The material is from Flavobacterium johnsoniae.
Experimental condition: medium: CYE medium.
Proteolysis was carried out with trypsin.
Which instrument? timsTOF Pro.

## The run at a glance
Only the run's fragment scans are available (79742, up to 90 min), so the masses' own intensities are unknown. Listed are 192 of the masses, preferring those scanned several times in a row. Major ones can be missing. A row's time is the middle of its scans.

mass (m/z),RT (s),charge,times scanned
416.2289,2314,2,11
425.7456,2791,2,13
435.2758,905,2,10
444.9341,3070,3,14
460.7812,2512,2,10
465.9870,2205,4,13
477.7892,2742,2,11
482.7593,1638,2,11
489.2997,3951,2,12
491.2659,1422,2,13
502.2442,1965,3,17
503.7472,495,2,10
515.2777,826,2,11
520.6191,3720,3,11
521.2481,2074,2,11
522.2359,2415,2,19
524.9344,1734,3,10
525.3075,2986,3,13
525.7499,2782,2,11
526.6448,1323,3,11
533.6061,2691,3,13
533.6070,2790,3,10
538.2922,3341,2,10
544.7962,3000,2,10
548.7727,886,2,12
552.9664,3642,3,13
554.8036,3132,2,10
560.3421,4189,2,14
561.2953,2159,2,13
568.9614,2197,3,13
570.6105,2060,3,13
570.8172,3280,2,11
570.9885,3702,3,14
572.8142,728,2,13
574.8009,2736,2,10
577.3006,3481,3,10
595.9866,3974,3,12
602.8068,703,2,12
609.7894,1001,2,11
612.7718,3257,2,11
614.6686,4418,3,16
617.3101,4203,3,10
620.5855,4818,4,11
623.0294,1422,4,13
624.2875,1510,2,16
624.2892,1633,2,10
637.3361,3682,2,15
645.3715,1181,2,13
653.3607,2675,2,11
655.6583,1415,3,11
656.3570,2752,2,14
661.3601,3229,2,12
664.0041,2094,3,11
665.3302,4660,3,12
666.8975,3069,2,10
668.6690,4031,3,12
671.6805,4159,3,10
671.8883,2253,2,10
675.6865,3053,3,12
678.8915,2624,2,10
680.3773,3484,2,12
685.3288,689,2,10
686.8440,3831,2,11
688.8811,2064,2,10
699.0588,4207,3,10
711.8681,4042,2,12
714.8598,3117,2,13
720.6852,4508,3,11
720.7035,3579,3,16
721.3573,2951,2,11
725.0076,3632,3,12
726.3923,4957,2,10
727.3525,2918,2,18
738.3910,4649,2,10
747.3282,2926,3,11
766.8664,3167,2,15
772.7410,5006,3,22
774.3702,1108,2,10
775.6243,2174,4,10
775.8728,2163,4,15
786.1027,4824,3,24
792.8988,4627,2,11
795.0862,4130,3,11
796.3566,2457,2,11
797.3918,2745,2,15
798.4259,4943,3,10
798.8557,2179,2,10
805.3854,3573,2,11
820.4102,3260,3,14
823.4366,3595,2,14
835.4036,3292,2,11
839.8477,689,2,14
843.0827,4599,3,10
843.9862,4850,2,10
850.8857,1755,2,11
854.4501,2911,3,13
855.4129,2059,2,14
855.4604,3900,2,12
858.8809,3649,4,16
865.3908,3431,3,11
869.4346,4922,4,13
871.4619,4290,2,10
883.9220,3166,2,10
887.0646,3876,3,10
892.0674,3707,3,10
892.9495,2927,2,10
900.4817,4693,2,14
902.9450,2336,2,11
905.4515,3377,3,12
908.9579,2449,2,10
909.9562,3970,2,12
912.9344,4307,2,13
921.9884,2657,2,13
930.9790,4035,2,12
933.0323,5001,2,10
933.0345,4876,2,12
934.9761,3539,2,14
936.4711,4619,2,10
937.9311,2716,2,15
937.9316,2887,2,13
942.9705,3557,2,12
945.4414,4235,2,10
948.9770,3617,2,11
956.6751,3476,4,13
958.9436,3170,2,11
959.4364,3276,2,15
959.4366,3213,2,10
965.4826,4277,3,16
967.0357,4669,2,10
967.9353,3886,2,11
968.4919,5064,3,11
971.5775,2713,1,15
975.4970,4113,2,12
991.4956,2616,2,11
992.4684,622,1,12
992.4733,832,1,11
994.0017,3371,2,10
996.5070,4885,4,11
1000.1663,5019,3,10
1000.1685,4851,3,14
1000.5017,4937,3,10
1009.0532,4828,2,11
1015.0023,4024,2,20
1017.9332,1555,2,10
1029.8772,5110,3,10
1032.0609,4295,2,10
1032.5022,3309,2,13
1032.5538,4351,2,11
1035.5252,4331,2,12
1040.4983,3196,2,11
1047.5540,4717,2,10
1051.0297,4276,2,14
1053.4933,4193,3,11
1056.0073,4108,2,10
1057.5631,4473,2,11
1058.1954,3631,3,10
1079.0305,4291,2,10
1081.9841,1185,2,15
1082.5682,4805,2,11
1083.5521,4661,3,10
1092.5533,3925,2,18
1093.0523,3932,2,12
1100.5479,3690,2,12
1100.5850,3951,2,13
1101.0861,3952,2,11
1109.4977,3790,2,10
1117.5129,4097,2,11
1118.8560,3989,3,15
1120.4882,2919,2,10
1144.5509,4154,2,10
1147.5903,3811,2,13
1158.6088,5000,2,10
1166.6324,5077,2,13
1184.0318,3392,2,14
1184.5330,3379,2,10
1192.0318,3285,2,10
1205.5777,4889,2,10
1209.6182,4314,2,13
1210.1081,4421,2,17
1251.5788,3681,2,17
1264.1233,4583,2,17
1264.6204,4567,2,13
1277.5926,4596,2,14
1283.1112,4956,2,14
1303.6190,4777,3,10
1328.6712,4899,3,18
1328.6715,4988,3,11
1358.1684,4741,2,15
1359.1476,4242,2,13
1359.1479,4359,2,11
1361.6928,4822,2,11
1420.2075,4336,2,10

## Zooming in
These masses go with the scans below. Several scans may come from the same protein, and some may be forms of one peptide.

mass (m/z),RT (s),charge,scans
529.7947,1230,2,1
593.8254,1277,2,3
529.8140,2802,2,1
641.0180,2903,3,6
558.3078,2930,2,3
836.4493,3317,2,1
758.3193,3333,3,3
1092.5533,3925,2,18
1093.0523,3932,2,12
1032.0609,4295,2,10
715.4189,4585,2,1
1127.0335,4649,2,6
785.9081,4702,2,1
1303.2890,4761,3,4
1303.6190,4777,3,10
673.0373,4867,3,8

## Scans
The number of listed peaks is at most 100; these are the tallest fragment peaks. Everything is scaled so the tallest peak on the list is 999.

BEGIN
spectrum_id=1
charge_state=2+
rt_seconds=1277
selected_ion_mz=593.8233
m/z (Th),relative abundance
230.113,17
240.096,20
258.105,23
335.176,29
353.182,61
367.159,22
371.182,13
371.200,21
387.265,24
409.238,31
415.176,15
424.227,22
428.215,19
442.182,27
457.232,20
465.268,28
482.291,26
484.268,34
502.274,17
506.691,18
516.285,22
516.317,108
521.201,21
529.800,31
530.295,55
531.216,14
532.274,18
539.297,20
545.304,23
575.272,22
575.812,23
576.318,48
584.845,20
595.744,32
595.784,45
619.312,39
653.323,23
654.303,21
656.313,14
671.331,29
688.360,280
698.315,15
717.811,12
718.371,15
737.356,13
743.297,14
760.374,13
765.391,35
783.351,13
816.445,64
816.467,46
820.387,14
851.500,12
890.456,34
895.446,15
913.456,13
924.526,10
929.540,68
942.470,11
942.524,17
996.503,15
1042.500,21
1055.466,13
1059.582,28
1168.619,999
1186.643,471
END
Interpretation: QELKGDELVR
Est. probability: 0.99
Source protein: SusC-like TonB-dependent receptor (Fjoh_4559, A5FB67)
Peak annotations: a2 = 230.113, b2-H2O = 240.096, b2 = 258.105, b3-H2O = 353.182, y3 = 387.265, internal-GDEL = 415.176, b8++ = 457.232, y8++ = 465.268, y4 = 516.317, y9++ = 529.800, b6-H2O = 653.323, b6-NH3 = 654.303, b6 = 671.331, y6 = 688.360, b7-NH3 = 783.351, y7 = 816.467, b8-H2O = 895.446, b8 = 913.456, y8 = 929.540

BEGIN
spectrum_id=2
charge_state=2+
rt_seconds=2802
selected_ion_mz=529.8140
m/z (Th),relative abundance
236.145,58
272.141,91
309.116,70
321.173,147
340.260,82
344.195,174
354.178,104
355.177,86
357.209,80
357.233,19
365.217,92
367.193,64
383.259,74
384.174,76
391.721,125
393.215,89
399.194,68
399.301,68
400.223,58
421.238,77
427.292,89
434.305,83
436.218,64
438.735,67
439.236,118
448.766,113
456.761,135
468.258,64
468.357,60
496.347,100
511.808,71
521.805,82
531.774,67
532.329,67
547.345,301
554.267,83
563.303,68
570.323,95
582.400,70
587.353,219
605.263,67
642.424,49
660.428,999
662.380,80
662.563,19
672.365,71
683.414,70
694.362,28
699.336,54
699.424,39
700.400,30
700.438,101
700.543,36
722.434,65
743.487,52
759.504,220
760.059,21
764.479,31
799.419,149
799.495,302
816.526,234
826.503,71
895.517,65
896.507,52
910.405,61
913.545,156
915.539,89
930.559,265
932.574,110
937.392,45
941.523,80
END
Interpretation: GANGVILLSSK
Est. probability: 0.98
Source protein: SusC-like TonB-dependent receptor (Fjoh_4559, A5FB67)
Peak annotations: y3 = 321.173, internal-ILL = 340.260, b5 = 399.194, internal-ILLS = 427.292, y5 = 547.345, y6-H2O = 642.424, y6 = 660.428, y7 = 759.504, y8-NH3 = 799.495, y8 = 816.526, y9-NH3 = 913.545, y9 = 930.559

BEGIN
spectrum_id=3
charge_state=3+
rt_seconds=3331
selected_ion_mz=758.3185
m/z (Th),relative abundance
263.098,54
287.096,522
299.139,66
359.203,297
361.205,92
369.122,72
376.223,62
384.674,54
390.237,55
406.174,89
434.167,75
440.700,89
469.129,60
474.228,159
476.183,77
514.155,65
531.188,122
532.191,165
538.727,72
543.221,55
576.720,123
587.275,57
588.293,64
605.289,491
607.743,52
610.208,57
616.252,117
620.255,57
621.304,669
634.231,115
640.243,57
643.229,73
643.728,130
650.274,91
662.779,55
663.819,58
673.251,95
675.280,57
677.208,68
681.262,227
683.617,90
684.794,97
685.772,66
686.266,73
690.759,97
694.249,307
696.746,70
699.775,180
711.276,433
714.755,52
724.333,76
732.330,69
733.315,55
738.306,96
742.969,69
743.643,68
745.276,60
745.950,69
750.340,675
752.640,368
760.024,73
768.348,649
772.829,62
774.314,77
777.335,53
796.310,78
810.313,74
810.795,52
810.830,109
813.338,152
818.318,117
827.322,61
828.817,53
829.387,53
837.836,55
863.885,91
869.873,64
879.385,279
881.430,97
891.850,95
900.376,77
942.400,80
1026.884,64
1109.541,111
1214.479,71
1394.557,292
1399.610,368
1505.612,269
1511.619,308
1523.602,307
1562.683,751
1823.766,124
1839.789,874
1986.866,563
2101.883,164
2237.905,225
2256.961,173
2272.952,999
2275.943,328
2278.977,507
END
Interpretation: GNDFNYYKDNYEEFDPSR
Est. probability: 0.99
Source protein: SusC-like TonB-dependent receptor (Fjoh_4559, A5FB67)
Peak annotations: b3 = 287.096, y3 = 359.203, a4 = 406.174, b4 = 434.167, y4 = 474.228, b5-NH3 = 531.188, b10-NH3++ = 607.743, b10++ = 616.252, y5 = 621.304, b6-NH3 = 694.249, b6 = 711.276, y6-H2O = 732.330, y6-NH3 = 733.315, y6 = 750.340, p-NH3+++ = 752.640, y12-H2O++ = 772.829, b13-NH3++ = 818.318, y7 = 879.385, b14-NH3++ = 891.850, b14++ = 900.376, b10-NH3 = 1214.479, b11 = 1394.557, y11 = 1399.610, b12-H2O = 1505.612, b12 = 1523.602, y12 = 1562.683, y14 = 1839.789, y15 = 1986.866, y16 = 2101.883, p = 2272.952

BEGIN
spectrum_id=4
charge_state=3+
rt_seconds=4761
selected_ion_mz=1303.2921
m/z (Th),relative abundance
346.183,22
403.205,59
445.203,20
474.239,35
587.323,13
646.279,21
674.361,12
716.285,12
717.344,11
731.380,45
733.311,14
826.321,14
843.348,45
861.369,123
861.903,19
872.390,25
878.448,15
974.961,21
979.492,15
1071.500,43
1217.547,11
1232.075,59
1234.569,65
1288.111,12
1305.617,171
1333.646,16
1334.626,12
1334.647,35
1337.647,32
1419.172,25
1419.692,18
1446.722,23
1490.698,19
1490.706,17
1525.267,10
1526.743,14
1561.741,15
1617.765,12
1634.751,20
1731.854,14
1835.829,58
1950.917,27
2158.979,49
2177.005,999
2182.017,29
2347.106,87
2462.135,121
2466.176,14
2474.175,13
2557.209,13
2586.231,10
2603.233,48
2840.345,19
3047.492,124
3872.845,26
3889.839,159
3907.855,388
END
Interpretation: GNSSVSNSQPLYVIDGIPMLNSGSGQPNDTFGSLAGGNR
Est. probability: 0.99
Source protein: SusC-like TonB-dependent receptor (Fjoh_4559, A5FB67)
Peak annotations: y3 = 346.183, y4 = 403.205, b5 = 445.203, y5 = 474.239, y6 = 587.323, b7 = 646.279, y7 = 674.361, b8-NH3 = 716.285, y14++ = 717.344, y8 = 731.380, b8 = 733.311, b9 = 861.369, y9 = 878.448, y20++ = 974.961, y10 = 979.492, b11 = 1071.500, b12-NH3 = 1217.547, b12 = 1234.569, y26++ = 1288.111, y13 = 1305.617, b13 = 1333.646, y27++ = 1337.647, y28++ = 1419.172, b14 = 1446.722, y15 = 1490.698, b15 = 1561.741, y17 = 1634.751, b17 = 1731.854, y19 = 1835.829, y22-H2O = 2158.979, y22 = 2177.005, y24 = 2347.106, y25 = 2462.135, y26-H2O = 2557.209, b26-NH3 = 2586.231, b26 = 2603.233, y30 = 3047.492, p = 3907.855

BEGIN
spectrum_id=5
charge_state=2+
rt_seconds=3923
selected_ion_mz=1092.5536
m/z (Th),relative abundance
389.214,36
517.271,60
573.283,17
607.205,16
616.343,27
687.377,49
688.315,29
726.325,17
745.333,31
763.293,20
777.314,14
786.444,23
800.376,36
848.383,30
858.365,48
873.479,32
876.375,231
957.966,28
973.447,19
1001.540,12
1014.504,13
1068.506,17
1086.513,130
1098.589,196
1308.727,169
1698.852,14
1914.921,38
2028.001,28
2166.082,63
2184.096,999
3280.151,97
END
Interpretation: GVITDSDGMPLPGASVAVQGGQK
Est. probability: 0.99
Source protein: SusC-like TonB-dependent receptor (Fjoh_4559, A5FB67)
Peak annotations: y4 = 389.214, y5 = 517.271, b6 = 573.283, y6 = 616.343, y7 = 687.377, b7 = 688.315, b8 = 745.333, y8 = 786.444, a9 = 848.383, b9-H2O = 858.365, y9 = 873.479, b9 = 876.375, y20++ = 957.966, y11 = 1001.540, y21++ = 1014.504, b11-H2O = 1068.506, b11 = 1086.513, y12 = 1098.589, y14 = 1308.727, y18 = 1698.852, y20 = 1914.921, y21 = 2028.001, p = 2184.096

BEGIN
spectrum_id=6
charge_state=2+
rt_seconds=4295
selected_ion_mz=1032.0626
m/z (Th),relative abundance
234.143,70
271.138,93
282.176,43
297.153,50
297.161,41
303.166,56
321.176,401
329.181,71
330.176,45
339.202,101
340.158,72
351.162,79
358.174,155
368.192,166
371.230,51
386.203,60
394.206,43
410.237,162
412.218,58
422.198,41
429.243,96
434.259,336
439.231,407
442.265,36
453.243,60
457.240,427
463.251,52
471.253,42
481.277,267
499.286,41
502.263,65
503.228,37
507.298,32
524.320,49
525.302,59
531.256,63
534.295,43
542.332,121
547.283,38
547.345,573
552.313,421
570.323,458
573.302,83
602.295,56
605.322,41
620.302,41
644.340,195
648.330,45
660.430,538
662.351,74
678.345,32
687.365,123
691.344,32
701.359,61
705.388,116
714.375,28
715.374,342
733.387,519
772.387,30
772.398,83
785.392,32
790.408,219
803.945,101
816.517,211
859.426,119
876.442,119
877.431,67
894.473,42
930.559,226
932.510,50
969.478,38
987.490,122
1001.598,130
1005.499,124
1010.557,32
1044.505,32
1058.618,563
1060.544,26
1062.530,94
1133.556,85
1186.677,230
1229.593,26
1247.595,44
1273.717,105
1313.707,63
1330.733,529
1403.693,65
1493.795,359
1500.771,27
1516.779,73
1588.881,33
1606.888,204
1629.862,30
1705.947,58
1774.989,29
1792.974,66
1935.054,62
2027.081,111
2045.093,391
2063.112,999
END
Relative to scan 2, this peptide measures about 1004.50 Da heavier. Shared peaks include scan 2's y3, y5, y6, y8 and y9. Shifted by that mass: that scan's b5 to 1403.693 (b16 here).
Interpretation: GAAASVLYGSQGANGVILLSSK
Est. probability: 0.99
Source protein: SusC-like TonB-dependent receptor (Fjoh_4559, A5FB67)
Peak annotations: y2 = 234.143, b4 = 271.138, y3-H2O = 303.166, y3 = 321.176, internal-AASV = 329.181, a5 = 330.176, b5-H2O = 340.158, b5 = 358.174, internal-ASVL = 371.230, a6 = 429.243, y4 = 434.259, b6-H2O = 439.231, b6 = 457.240, a7 = 542.332, y5 = 547.345, b7-H2O = 552.313, b7 = 570.323, y6 = 660.430, a8 = 705.388, b8-H2O = 715.374, b8 = 733.387, b9-H2O = 772.398, b9 = 790.408, y16++ = 803.945, y8 = 816.517, b10-H2O = 859.426, b10 = 877.431, y9 = 930.559, y19++ = 932.510, b11-H2O = 987.490, y10 = 1001.598, b11 = 1005.499, b12-H2O = 1044.505, y11 = 1058.618, b12 = 1062.530, b13 = 1133.556, y12 = 1186.677, b14-H2O = 1229.593, b14 = 1247.595, y13 = 1273.717, y14-NH3 = 1313.707, y14 = 1330.733, b16 = 1403.693, y15 = 1493.795, b17 = 1516.779, y16-H2O = 1588.881, y16 = 1606.888, b18 = 1629.862, y17 = 1705.947, y18-H2O = 1774.989, y18 = 1792.974, y20 = 1935.054, p = 2063.112

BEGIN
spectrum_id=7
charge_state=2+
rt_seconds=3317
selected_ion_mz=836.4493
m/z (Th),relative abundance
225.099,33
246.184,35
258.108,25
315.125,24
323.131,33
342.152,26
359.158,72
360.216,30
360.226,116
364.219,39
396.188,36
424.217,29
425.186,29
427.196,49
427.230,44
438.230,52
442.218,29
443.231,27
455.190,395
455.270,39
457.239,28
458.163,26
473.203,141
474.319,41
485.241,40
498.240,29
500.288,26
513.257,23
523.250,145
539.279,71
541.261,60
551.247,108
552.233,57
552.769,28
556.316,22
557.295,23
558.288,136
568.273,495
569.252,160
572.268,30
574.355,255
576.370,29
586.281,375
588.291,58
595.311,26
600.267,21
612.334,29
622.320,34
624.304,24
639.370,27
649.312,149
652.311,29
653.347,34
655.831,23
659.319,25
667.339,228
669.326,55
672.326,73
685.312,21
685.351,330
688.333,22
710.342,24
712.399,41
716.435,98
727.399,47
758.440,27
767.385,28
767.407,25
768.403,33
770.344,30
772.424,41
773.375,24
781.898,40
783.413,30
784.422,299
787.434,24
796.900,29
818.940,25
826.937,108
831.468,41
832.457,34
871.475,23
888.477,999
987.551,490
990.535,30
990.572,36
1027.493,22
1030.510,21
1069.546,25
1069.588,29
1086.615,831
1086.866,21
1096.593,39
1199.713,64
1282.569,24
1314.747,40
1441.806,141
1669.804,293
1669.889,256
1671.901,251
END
Interpretation: ETQNIVVGDAATINVK
Est. probability: 0.99
Source protein: SusC-like TonB-dependent receptor (Fjoh_4559, A5FB67)
Peak annotations: y2 = 246.184, internal-DAA = 258.108, b3 = 359.158, y3 = 360.226, b4-H2O = 455.190, internal-TQNI = 457.239, b4 = 473.203, a5 = 558.288, b5-H2O = 568.273, b5-NH3 = 569.252, y5 = 574.355, b5 = 586.281, b6-H2O = 667.339, b6 = 685.351, y14-H2O++ = 712.399, y7 = 716.435, b7-NH3 = 767.385, b7 = 784.422, y8 = 831.468, y9 = 888.477, y10 = 987.551, b10 = 1027.493, y11-NH3 = 1069.588, y11 = 1086.615, y12 = 1199.713, y14 = 1441.806, p = 1671.901

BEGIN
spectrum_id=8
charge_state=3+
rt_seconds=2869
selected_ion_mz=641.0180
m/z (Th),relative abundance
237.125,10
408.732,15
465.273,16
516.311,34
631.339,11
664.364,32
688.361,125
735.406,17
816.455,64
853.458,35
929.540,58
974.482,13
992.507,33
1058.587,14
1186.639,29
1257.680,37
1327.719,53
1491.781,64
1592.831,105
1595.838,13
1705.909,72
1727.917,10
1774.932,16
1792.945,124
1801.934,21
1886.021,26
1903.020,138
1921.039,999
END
Compared with scan 1, the neutral mass is about 734.40 Da heavier. The peaks in common include scan 1's y4, y6, y7, y8 and y8++. Moved by the same mass: that scan's b2 to 992.507 (b9 here).
Interpretation: KSLTYAAQELKGDELVR
Est. probability: 0.99
Source protein: SusC-like TonB-dependent receptor (Fjoh_4559, A5FB67)
Peak annotations: y7++ = 408.732, y8++ = 465.273, y4 = 516.311, y5 = 631.339, b6 = 664.364, y6 = 688.361, b7 = 735.406, y7 = 816.455, y15++ = 853.458, y8 = 929.540, b9 = 992.507, y9 = 1058.587, y10 = 1186.639, y11 = 1257.680, y13 = 1491.781, y14 = 1592.831, y15 = 1705.909, y16-H2O = 1774.932, y16 = 1792.945, p = 1921.039

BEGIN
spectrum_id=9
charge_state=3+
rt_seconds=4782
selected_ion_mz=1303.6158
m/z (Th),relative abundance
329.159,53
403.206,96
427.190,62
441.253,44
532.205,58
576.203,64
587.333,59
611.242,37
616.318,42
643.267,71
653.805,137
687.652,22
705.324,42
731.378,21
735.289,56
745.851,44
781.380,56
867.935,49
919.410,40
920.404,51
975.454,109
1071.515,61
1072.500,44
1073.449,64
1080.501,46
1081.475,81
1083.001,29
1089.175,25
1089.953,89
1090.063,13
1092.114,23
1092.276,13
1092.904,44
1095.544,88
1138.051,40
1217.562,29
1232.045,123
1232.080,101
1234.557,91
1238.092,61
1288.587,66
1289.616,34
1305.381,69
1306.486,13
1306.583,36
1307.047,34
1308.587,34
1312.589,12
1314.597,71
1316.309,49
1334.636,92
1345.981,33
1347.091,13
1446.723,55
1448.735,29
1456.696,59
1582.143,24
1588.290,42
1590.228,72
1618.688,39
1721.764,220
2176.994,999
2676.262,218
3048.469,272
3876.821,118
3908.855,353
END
Interpretation: GNSSVSNSQPLYVIDGIPMLNSGSGQPNDTFGSLAGGNR as its M+1 isotope
Est. probability: 0.35
Other contenders: GNSSVSNSQPLYVIDGIPMLNSGSGQPN(+0.98)DTFGSLAGGNR [0.35]
Source protein: SusC-like TonB-dependent receptor (Fjoh_4559, A5FB67), if the peptide is right
Peak annotations for the first candidate: y3-NH3 = 329.159, y4 = 403.206, b5-H2O = 427.190, y6 = 587.333, y8 = 731.378, y15++ = 745.851, b11 = 1071.515, y22-NH3++ = 1080.501, b12-NH3 = 1217.562, b12 = 1234.557, y13-NH3 = 1288.587, b14 = 1446.723, y31++ = 1588.290, y18 = 1721.764, y22 = 2176.994

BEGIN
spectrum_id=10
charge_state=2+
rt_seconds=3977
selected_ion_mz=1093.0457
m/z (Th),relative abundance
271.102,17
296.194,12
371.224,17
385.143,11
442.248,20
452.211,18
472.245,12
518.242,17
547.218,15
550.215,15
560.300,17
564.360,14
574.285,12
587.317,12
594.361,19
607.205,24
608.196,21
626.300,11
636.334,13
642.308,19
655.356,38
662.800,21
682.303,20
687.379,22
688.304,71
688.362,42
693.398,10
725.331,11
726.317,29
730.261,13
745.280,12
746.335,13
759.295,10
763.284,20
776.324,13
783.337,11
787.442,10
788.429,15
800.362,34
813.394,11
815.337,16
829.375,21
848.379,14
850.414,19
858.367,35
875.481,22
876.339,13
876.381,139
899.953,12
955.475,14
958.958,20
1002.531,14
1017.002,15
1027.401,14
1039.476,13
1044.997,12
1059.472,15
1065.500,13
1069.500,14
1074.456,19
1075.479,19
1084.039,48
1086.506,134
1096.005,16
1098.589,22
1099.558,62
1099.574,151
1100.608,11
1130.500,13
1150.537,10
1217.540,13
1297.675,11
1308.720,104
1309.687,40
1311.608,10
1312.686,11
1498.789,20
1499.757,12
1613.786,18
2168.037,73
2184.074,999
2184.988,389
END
Interpretation: unidentified

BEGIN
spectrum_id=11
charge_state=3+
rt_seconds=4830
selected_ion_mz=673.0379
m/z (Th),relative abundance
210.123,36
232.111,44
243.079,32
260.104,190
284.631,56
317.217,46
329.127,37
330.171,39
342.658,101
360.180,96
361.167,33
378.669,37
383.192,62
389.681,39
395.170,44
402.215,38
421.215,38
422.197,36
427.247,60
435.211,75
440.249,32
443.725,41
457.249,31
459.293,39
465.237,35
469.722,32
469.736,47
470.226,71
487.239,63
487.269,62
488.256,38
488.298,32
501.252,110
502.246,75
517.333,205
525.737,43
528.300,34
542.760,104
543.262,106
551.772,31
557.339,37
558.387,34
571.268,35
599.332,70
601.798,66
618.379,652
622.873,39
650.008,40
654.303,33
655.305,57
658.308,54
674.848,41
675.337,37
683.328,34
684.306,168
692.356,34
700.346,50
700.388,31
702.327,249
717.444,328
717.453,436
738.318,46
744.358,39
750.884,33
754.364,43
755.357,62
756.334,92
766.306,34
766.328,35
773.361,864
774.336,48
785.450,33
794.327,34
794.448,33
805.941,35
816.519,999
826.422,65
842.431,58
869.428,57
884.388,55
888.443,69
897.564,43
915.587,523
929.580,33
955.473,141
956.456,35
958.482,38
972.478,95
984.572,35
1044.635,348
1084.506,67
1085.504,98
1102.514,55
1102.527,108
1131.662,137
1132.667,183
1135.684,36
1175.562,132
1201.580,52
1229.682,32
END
Interpretation: MQVAASNALSEVVVTSLGIK
Est. probability: 0.99
Source protein: SusC-like TonB-dependent receptor (Fjoh_4559, A5FB67)
Peak annotations: a2 = 232.111, b2-NH3 = 243.079, b2 = 260.104, y3 = 317.217, b5 = 501.252, y5 = 517.333, y11-H2O++ = 557.339, y6 = 618.379, y12++ = 622.873, b7-H2O = 684.306, b7 = 702.327, y7 = 717.453, b8-H2O = 755.357, b8-NH3 = 756.334, b8 = 773.361, y16-H2O++ = 785.450, y16++ = 794.448, y8 = 816.519, b9-NH3 = 869.428, y9-H2O = 897.564, y9 = 915.587, b10-H2O = 955.473, b10-NH3 = 956.456, y10 = 1044.635, b11-H2O = 1084.506, b11-NH3 = 1085.504, b11 = 1102.514, y11 = 1131.662, y11 13C = 1132.667, b12 = 1201.580

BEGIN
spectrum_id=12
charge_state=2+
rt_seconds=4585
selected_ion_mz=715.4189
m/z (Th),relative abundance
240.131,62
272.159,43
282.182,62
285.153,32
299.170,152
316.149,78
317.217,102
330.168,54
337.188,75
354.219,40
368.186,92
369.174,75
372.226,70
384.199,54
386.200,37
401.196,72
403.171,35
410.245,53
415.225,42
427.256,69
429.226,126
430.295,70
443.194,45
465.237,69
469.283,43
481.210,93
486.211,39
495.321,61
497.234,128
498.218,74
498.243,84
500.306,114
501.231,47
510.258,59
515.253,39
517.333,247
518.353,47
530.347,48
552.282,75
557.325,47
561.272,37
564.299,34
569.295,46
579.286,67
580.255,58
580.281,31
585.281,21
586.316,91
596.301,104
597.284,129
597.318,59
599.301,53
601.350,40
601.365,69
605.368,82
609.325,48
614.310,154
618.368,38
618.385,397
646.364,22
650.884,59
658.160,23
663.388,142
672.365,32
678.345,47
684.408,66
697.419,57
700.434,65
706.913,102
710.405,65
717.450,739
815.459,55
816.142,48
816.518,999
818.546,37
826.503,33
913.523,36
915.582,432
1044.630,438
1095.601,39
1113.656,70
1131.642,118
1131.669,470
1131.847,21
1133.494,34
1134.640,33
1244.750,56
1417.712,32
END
Against scan 11, the neutral mass is about 587.27 Da lighter. Recurring here: that scan's y3, y5, y6, y7, y8, y9, y10 and y11. Shifted by that mass: scan 11's b11 to 515.253 (b5 here), b12 to 614.310 (b6 here).
Interpretation: NALSEVVVTSLGIK
Est. probability: 0.99
Source protein: SusC-like TonB-dependent receptor (Fjoh_4559, A5FB67)
Peak annotations: internal-ALS = 272.159, b3 = 299.170, internal-SEV = 316.149, y3 = 317.217, internal-LSE = 330.168, b4-H2O = 368.186, b4-NH3 = 369.174, b4 = 386.200, internal-EVVV = 427.256, y4 = 430.295, b5-H2O = 497.234, b5-NH3 = 498.218, y5-NH3 = 500.306, b5 = 515.253, y5 = 517.333, y11-H2O++ = 557.325, a6 = 586.316, b6-H2O = 596.301, b6-NH3 = 597.284, y6-NH3 = 601.350, b6 = 614.310, y6 = 618.385, y7-NH3 = 700.434, p-NH3++ = 706.913, y7 = 717.450, y8 = 816.518, y9 = 915.582, y10 = 1044.630, b11-H2O = 1095.601, y11-H2O = 1113.656, y11 = 1131.669, y12 = 1244.750

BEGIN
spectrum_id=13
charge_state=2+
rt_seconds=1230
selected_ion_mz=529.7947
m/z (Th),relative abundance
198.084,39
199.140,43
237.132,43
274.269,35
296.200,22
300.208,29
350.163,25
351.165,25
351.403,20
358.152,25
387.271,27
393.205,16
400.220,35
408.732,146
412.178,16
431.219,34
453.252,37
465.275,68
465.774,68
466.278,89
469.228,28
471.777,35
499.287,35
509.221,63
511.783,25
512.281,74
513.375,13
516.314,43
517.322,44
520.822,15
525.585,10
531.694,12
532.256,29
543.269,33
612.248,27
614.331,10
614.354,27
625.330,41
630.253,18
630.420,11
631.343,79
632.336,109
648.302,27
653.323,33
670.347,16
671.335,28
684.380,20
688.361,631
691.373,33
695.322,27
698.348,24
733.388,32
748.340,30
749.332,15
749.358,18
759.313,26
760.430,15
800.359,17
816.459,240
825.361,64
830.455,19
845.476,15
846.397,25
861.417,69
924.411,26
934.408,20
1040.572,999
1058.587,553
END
Against scan 1, the neutral mass is about 128.06 Da lighter. Recurring here: that scan's y3, y4, y6, y7 and y8++. Shifted by that mass, divided by the ion's charge: that scan's b8++ to 393.205 (b7++ here).
Interpretation: ELKGDELVR
Est. probability: 0.99
Source protein: SusC-like TonB-dependent receptor (Fjoh_4559, A5FB67)
Peak annotations: y3 = 387.271, b7++ = 393.205, y7-NH3++ = 400.220, y7++ = 408.732, y8++ = 465.275, y8++ 13C = 465.774, y4-NH3 = 499.287, y4 = 516.314, y5 = 631.343, y6-H2O = 670.347, y6-NH3 = 671.335, y6 = 688.361, y7 = 816.459, p = 1058.587

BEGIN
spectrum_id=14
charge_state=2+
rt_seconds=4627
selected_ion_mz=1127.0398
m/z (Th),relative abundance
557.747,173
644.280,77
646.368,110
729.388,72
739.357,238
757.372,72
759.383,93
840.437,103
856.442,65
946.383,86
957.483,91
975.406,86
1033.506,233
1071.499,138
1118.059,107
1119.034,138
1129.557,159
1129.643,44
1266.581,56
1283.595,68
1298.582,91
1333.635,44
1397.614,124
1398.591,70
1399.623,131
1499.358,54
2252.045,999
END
Interpretation: DGGDVISLVNPDDYEGM(+15.99)TVLK
Est. probability: 0.90
Source protein: SusC-like TonB-dependent receptor (Fjoh_4559, A5FB67)
Peak annotations: b7 = 644.280, y6-H2O = 646.368, b8-H2O = 739.357, b8 = 757.372, b9 = 856.442, y9 = 1071.499, y11-NH3 = 1266.581, y11 = 1283.595, y12 = 1397.614

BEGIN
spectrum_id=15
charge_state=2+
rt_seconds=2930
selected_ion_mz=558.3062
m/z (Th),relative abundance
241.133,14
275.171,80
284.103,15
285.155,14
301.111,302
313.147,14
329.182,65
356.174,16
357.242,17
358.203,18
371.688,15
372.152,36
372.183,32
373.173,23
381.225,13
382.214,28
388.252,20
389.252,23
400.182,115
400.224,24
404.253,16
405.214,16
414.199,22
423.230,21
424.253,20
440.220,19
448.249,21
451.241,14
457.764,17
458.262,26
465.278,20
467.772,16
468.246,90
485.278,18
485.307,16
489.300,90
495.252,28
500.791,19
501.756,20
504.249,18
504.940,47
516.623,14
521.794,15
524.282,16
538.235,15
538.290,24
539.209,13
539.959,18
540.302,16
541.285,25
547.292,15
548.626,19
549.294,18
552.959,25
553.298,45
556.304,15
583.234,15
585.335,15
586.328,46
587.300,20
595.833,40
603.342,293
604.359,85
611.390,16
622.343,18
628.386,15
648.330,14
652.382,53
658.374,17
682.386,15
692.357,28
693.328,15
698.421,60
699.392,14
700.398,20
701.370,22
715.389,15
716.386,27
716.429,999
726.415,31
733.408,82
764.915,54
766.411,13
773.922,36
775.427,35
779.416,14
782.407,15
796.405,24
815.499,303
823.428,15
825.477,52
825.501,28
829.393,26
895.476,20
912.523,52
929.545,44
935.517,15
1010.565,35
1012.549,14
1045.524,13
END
Interpretation: DANVINTIAGK
Est. probability: 0.99
Source protein: SusC-like TonB-dependent receptor (Fjoh_4559, A5FB67)
Peak annotations: y3 = 275.171, internal-ANV = 285.155, b3 = 301.111, internal-INT = 329.182, y4 = 388.252, b4 = 400.182, y9++ = 465.278, y5 = 489.300, b5-H2O = 495.252, y10++ = 500.791, p-H2O++ = 549.294, y6-H2O = 585.335, y6-NH3 = 586.328, y6 = 603.342, y7-H2O = 698.421, y7-NH3 = 699.392, y7 = 716.429, y8 = 815.499, b8-H2O = 823.428, y9-NH3 = 912.523, y9 = 929.545

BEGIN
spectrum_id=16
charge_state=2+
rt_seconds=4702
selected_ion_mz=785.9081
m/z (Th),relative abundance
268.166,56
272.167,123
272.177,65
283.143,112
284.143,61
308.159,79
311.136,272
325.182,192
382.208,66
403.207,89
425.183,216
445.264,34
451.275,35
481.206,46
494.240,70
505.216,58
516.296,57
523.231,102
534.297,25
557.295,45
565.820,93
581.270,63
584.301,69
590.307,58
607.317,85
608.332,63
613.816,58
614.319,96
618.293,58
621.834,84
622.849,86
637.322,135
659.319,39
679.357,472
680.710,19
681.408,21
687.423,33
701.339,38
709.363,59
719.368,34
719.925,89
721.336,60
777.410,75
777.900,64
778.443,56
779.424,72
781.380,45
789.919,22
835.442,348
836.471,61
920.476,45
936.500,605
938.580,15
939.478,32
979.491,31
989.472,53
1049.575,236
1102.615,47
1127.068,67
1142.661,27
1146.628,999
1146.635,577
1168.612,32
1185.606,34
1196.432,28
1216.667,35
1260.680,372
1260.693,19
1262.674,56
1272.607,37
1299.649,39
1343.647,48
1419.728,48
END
Interpretation: YFNPLTGVYLMPR
Est. probability: 0.99
Source protein: SusC-like TonB-dependent receptor (Fjoh_4559, A5FB67)
Peak annotations: y2 = 272.167, a2 = 283.143, b2 = 311.136, y3 = 403.207, b3 = 425.183, b4-NH3 = 505.216, y4 = 516.296, b5-NH3 = 618.293, y11-H2O++ = 621.834, y5 = 679.357, p-NH3++ = 777.410, y6 = 778.443, y7 = 835.442, y8 = 936.500, y9 = 1049.575, y10 = 1146.635, b10 = 1168.612, y11 = 1260.680, b11 = 1299.649

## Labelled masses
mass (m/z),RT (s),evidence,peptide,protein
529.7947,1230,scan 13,ELKGDELVR,SusC-like TonB-dependent receptor (A5FB67)
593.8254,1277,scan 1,QELKGDELVR,SusC-like TonB-dependent receptor (A5FB67)
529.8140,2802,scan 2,GANGVILLSSK,SusC-like TonB-dependent receptor (A5FB67)
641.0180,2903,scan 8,KSLTYAAQELKGDELVR,SusC-like TonB-dependent receptor (A5FB67)
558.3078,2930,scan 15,DANVINTIAGK,SusC-like TonB-dependent receptor (A5FB67)
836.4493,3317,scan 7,ETQNIVVGDAATINVK,SusC-like TonB-dependent receptor (A5FB67)
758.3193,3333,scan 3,GNDFNYYKDNYEEFDPSR,SusC-like TonB-dependent receptor (A5FB67)
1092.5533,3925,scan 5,GVITDSDGMPLPGASVAVQGGQK,SusC-like TonB-dependent receptor (A5FB67)
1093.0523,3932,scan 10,unknown,-
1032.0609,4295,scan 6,GAAASVLYGSQGANGVILLSSK,SusC-like TonB-dependent receptor (A5FB67)
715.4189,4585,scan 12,NALSEVVVTSLGIK,SusC-like TonB-dependent receptor (A5FB67)
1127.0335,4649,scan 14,DGGDVISLVNPDDYEGM(+15.99)TVLK,SusC-like TonB-dependent receptor (A5FB67)
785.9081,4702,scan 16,YFNPLTGVYLMPR,SusC-like TonB-dependent receptor (A5FB67)
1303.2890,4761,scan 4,GNSSVSNSQPLYVIDGIPMLNSGSGQPNDTFGSLAGGNR,SusC-like TonB-dependent receptor (A5FB67)
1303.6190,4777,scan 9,GNSSVSNSQPLYVIDGIPMLNSGSGQPNDTFGSLAGGNR as its M+1 isotope (only a guess),"SusC-like TonB-dependent receptor (A5FB67), if the peptide is right"
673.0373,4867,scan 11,MQVAASNALSEVVVTSLGIK,SusC-like TonB-dependent receptor (A5FB67)

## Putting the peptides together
- Scans 1, 2, 3, 4, 5, 6, 7, 8, 11, 12, 13, 14, 15 and 16: 14 peptides of SusC-like TonB-dependent receptor (Fjoh_4559, A5FB67). These scans cover residues 26-48, 76-111, 115-131, 134-144, 167-248 and 381-411 of its 1010 residues. Scan 9 may belong here too.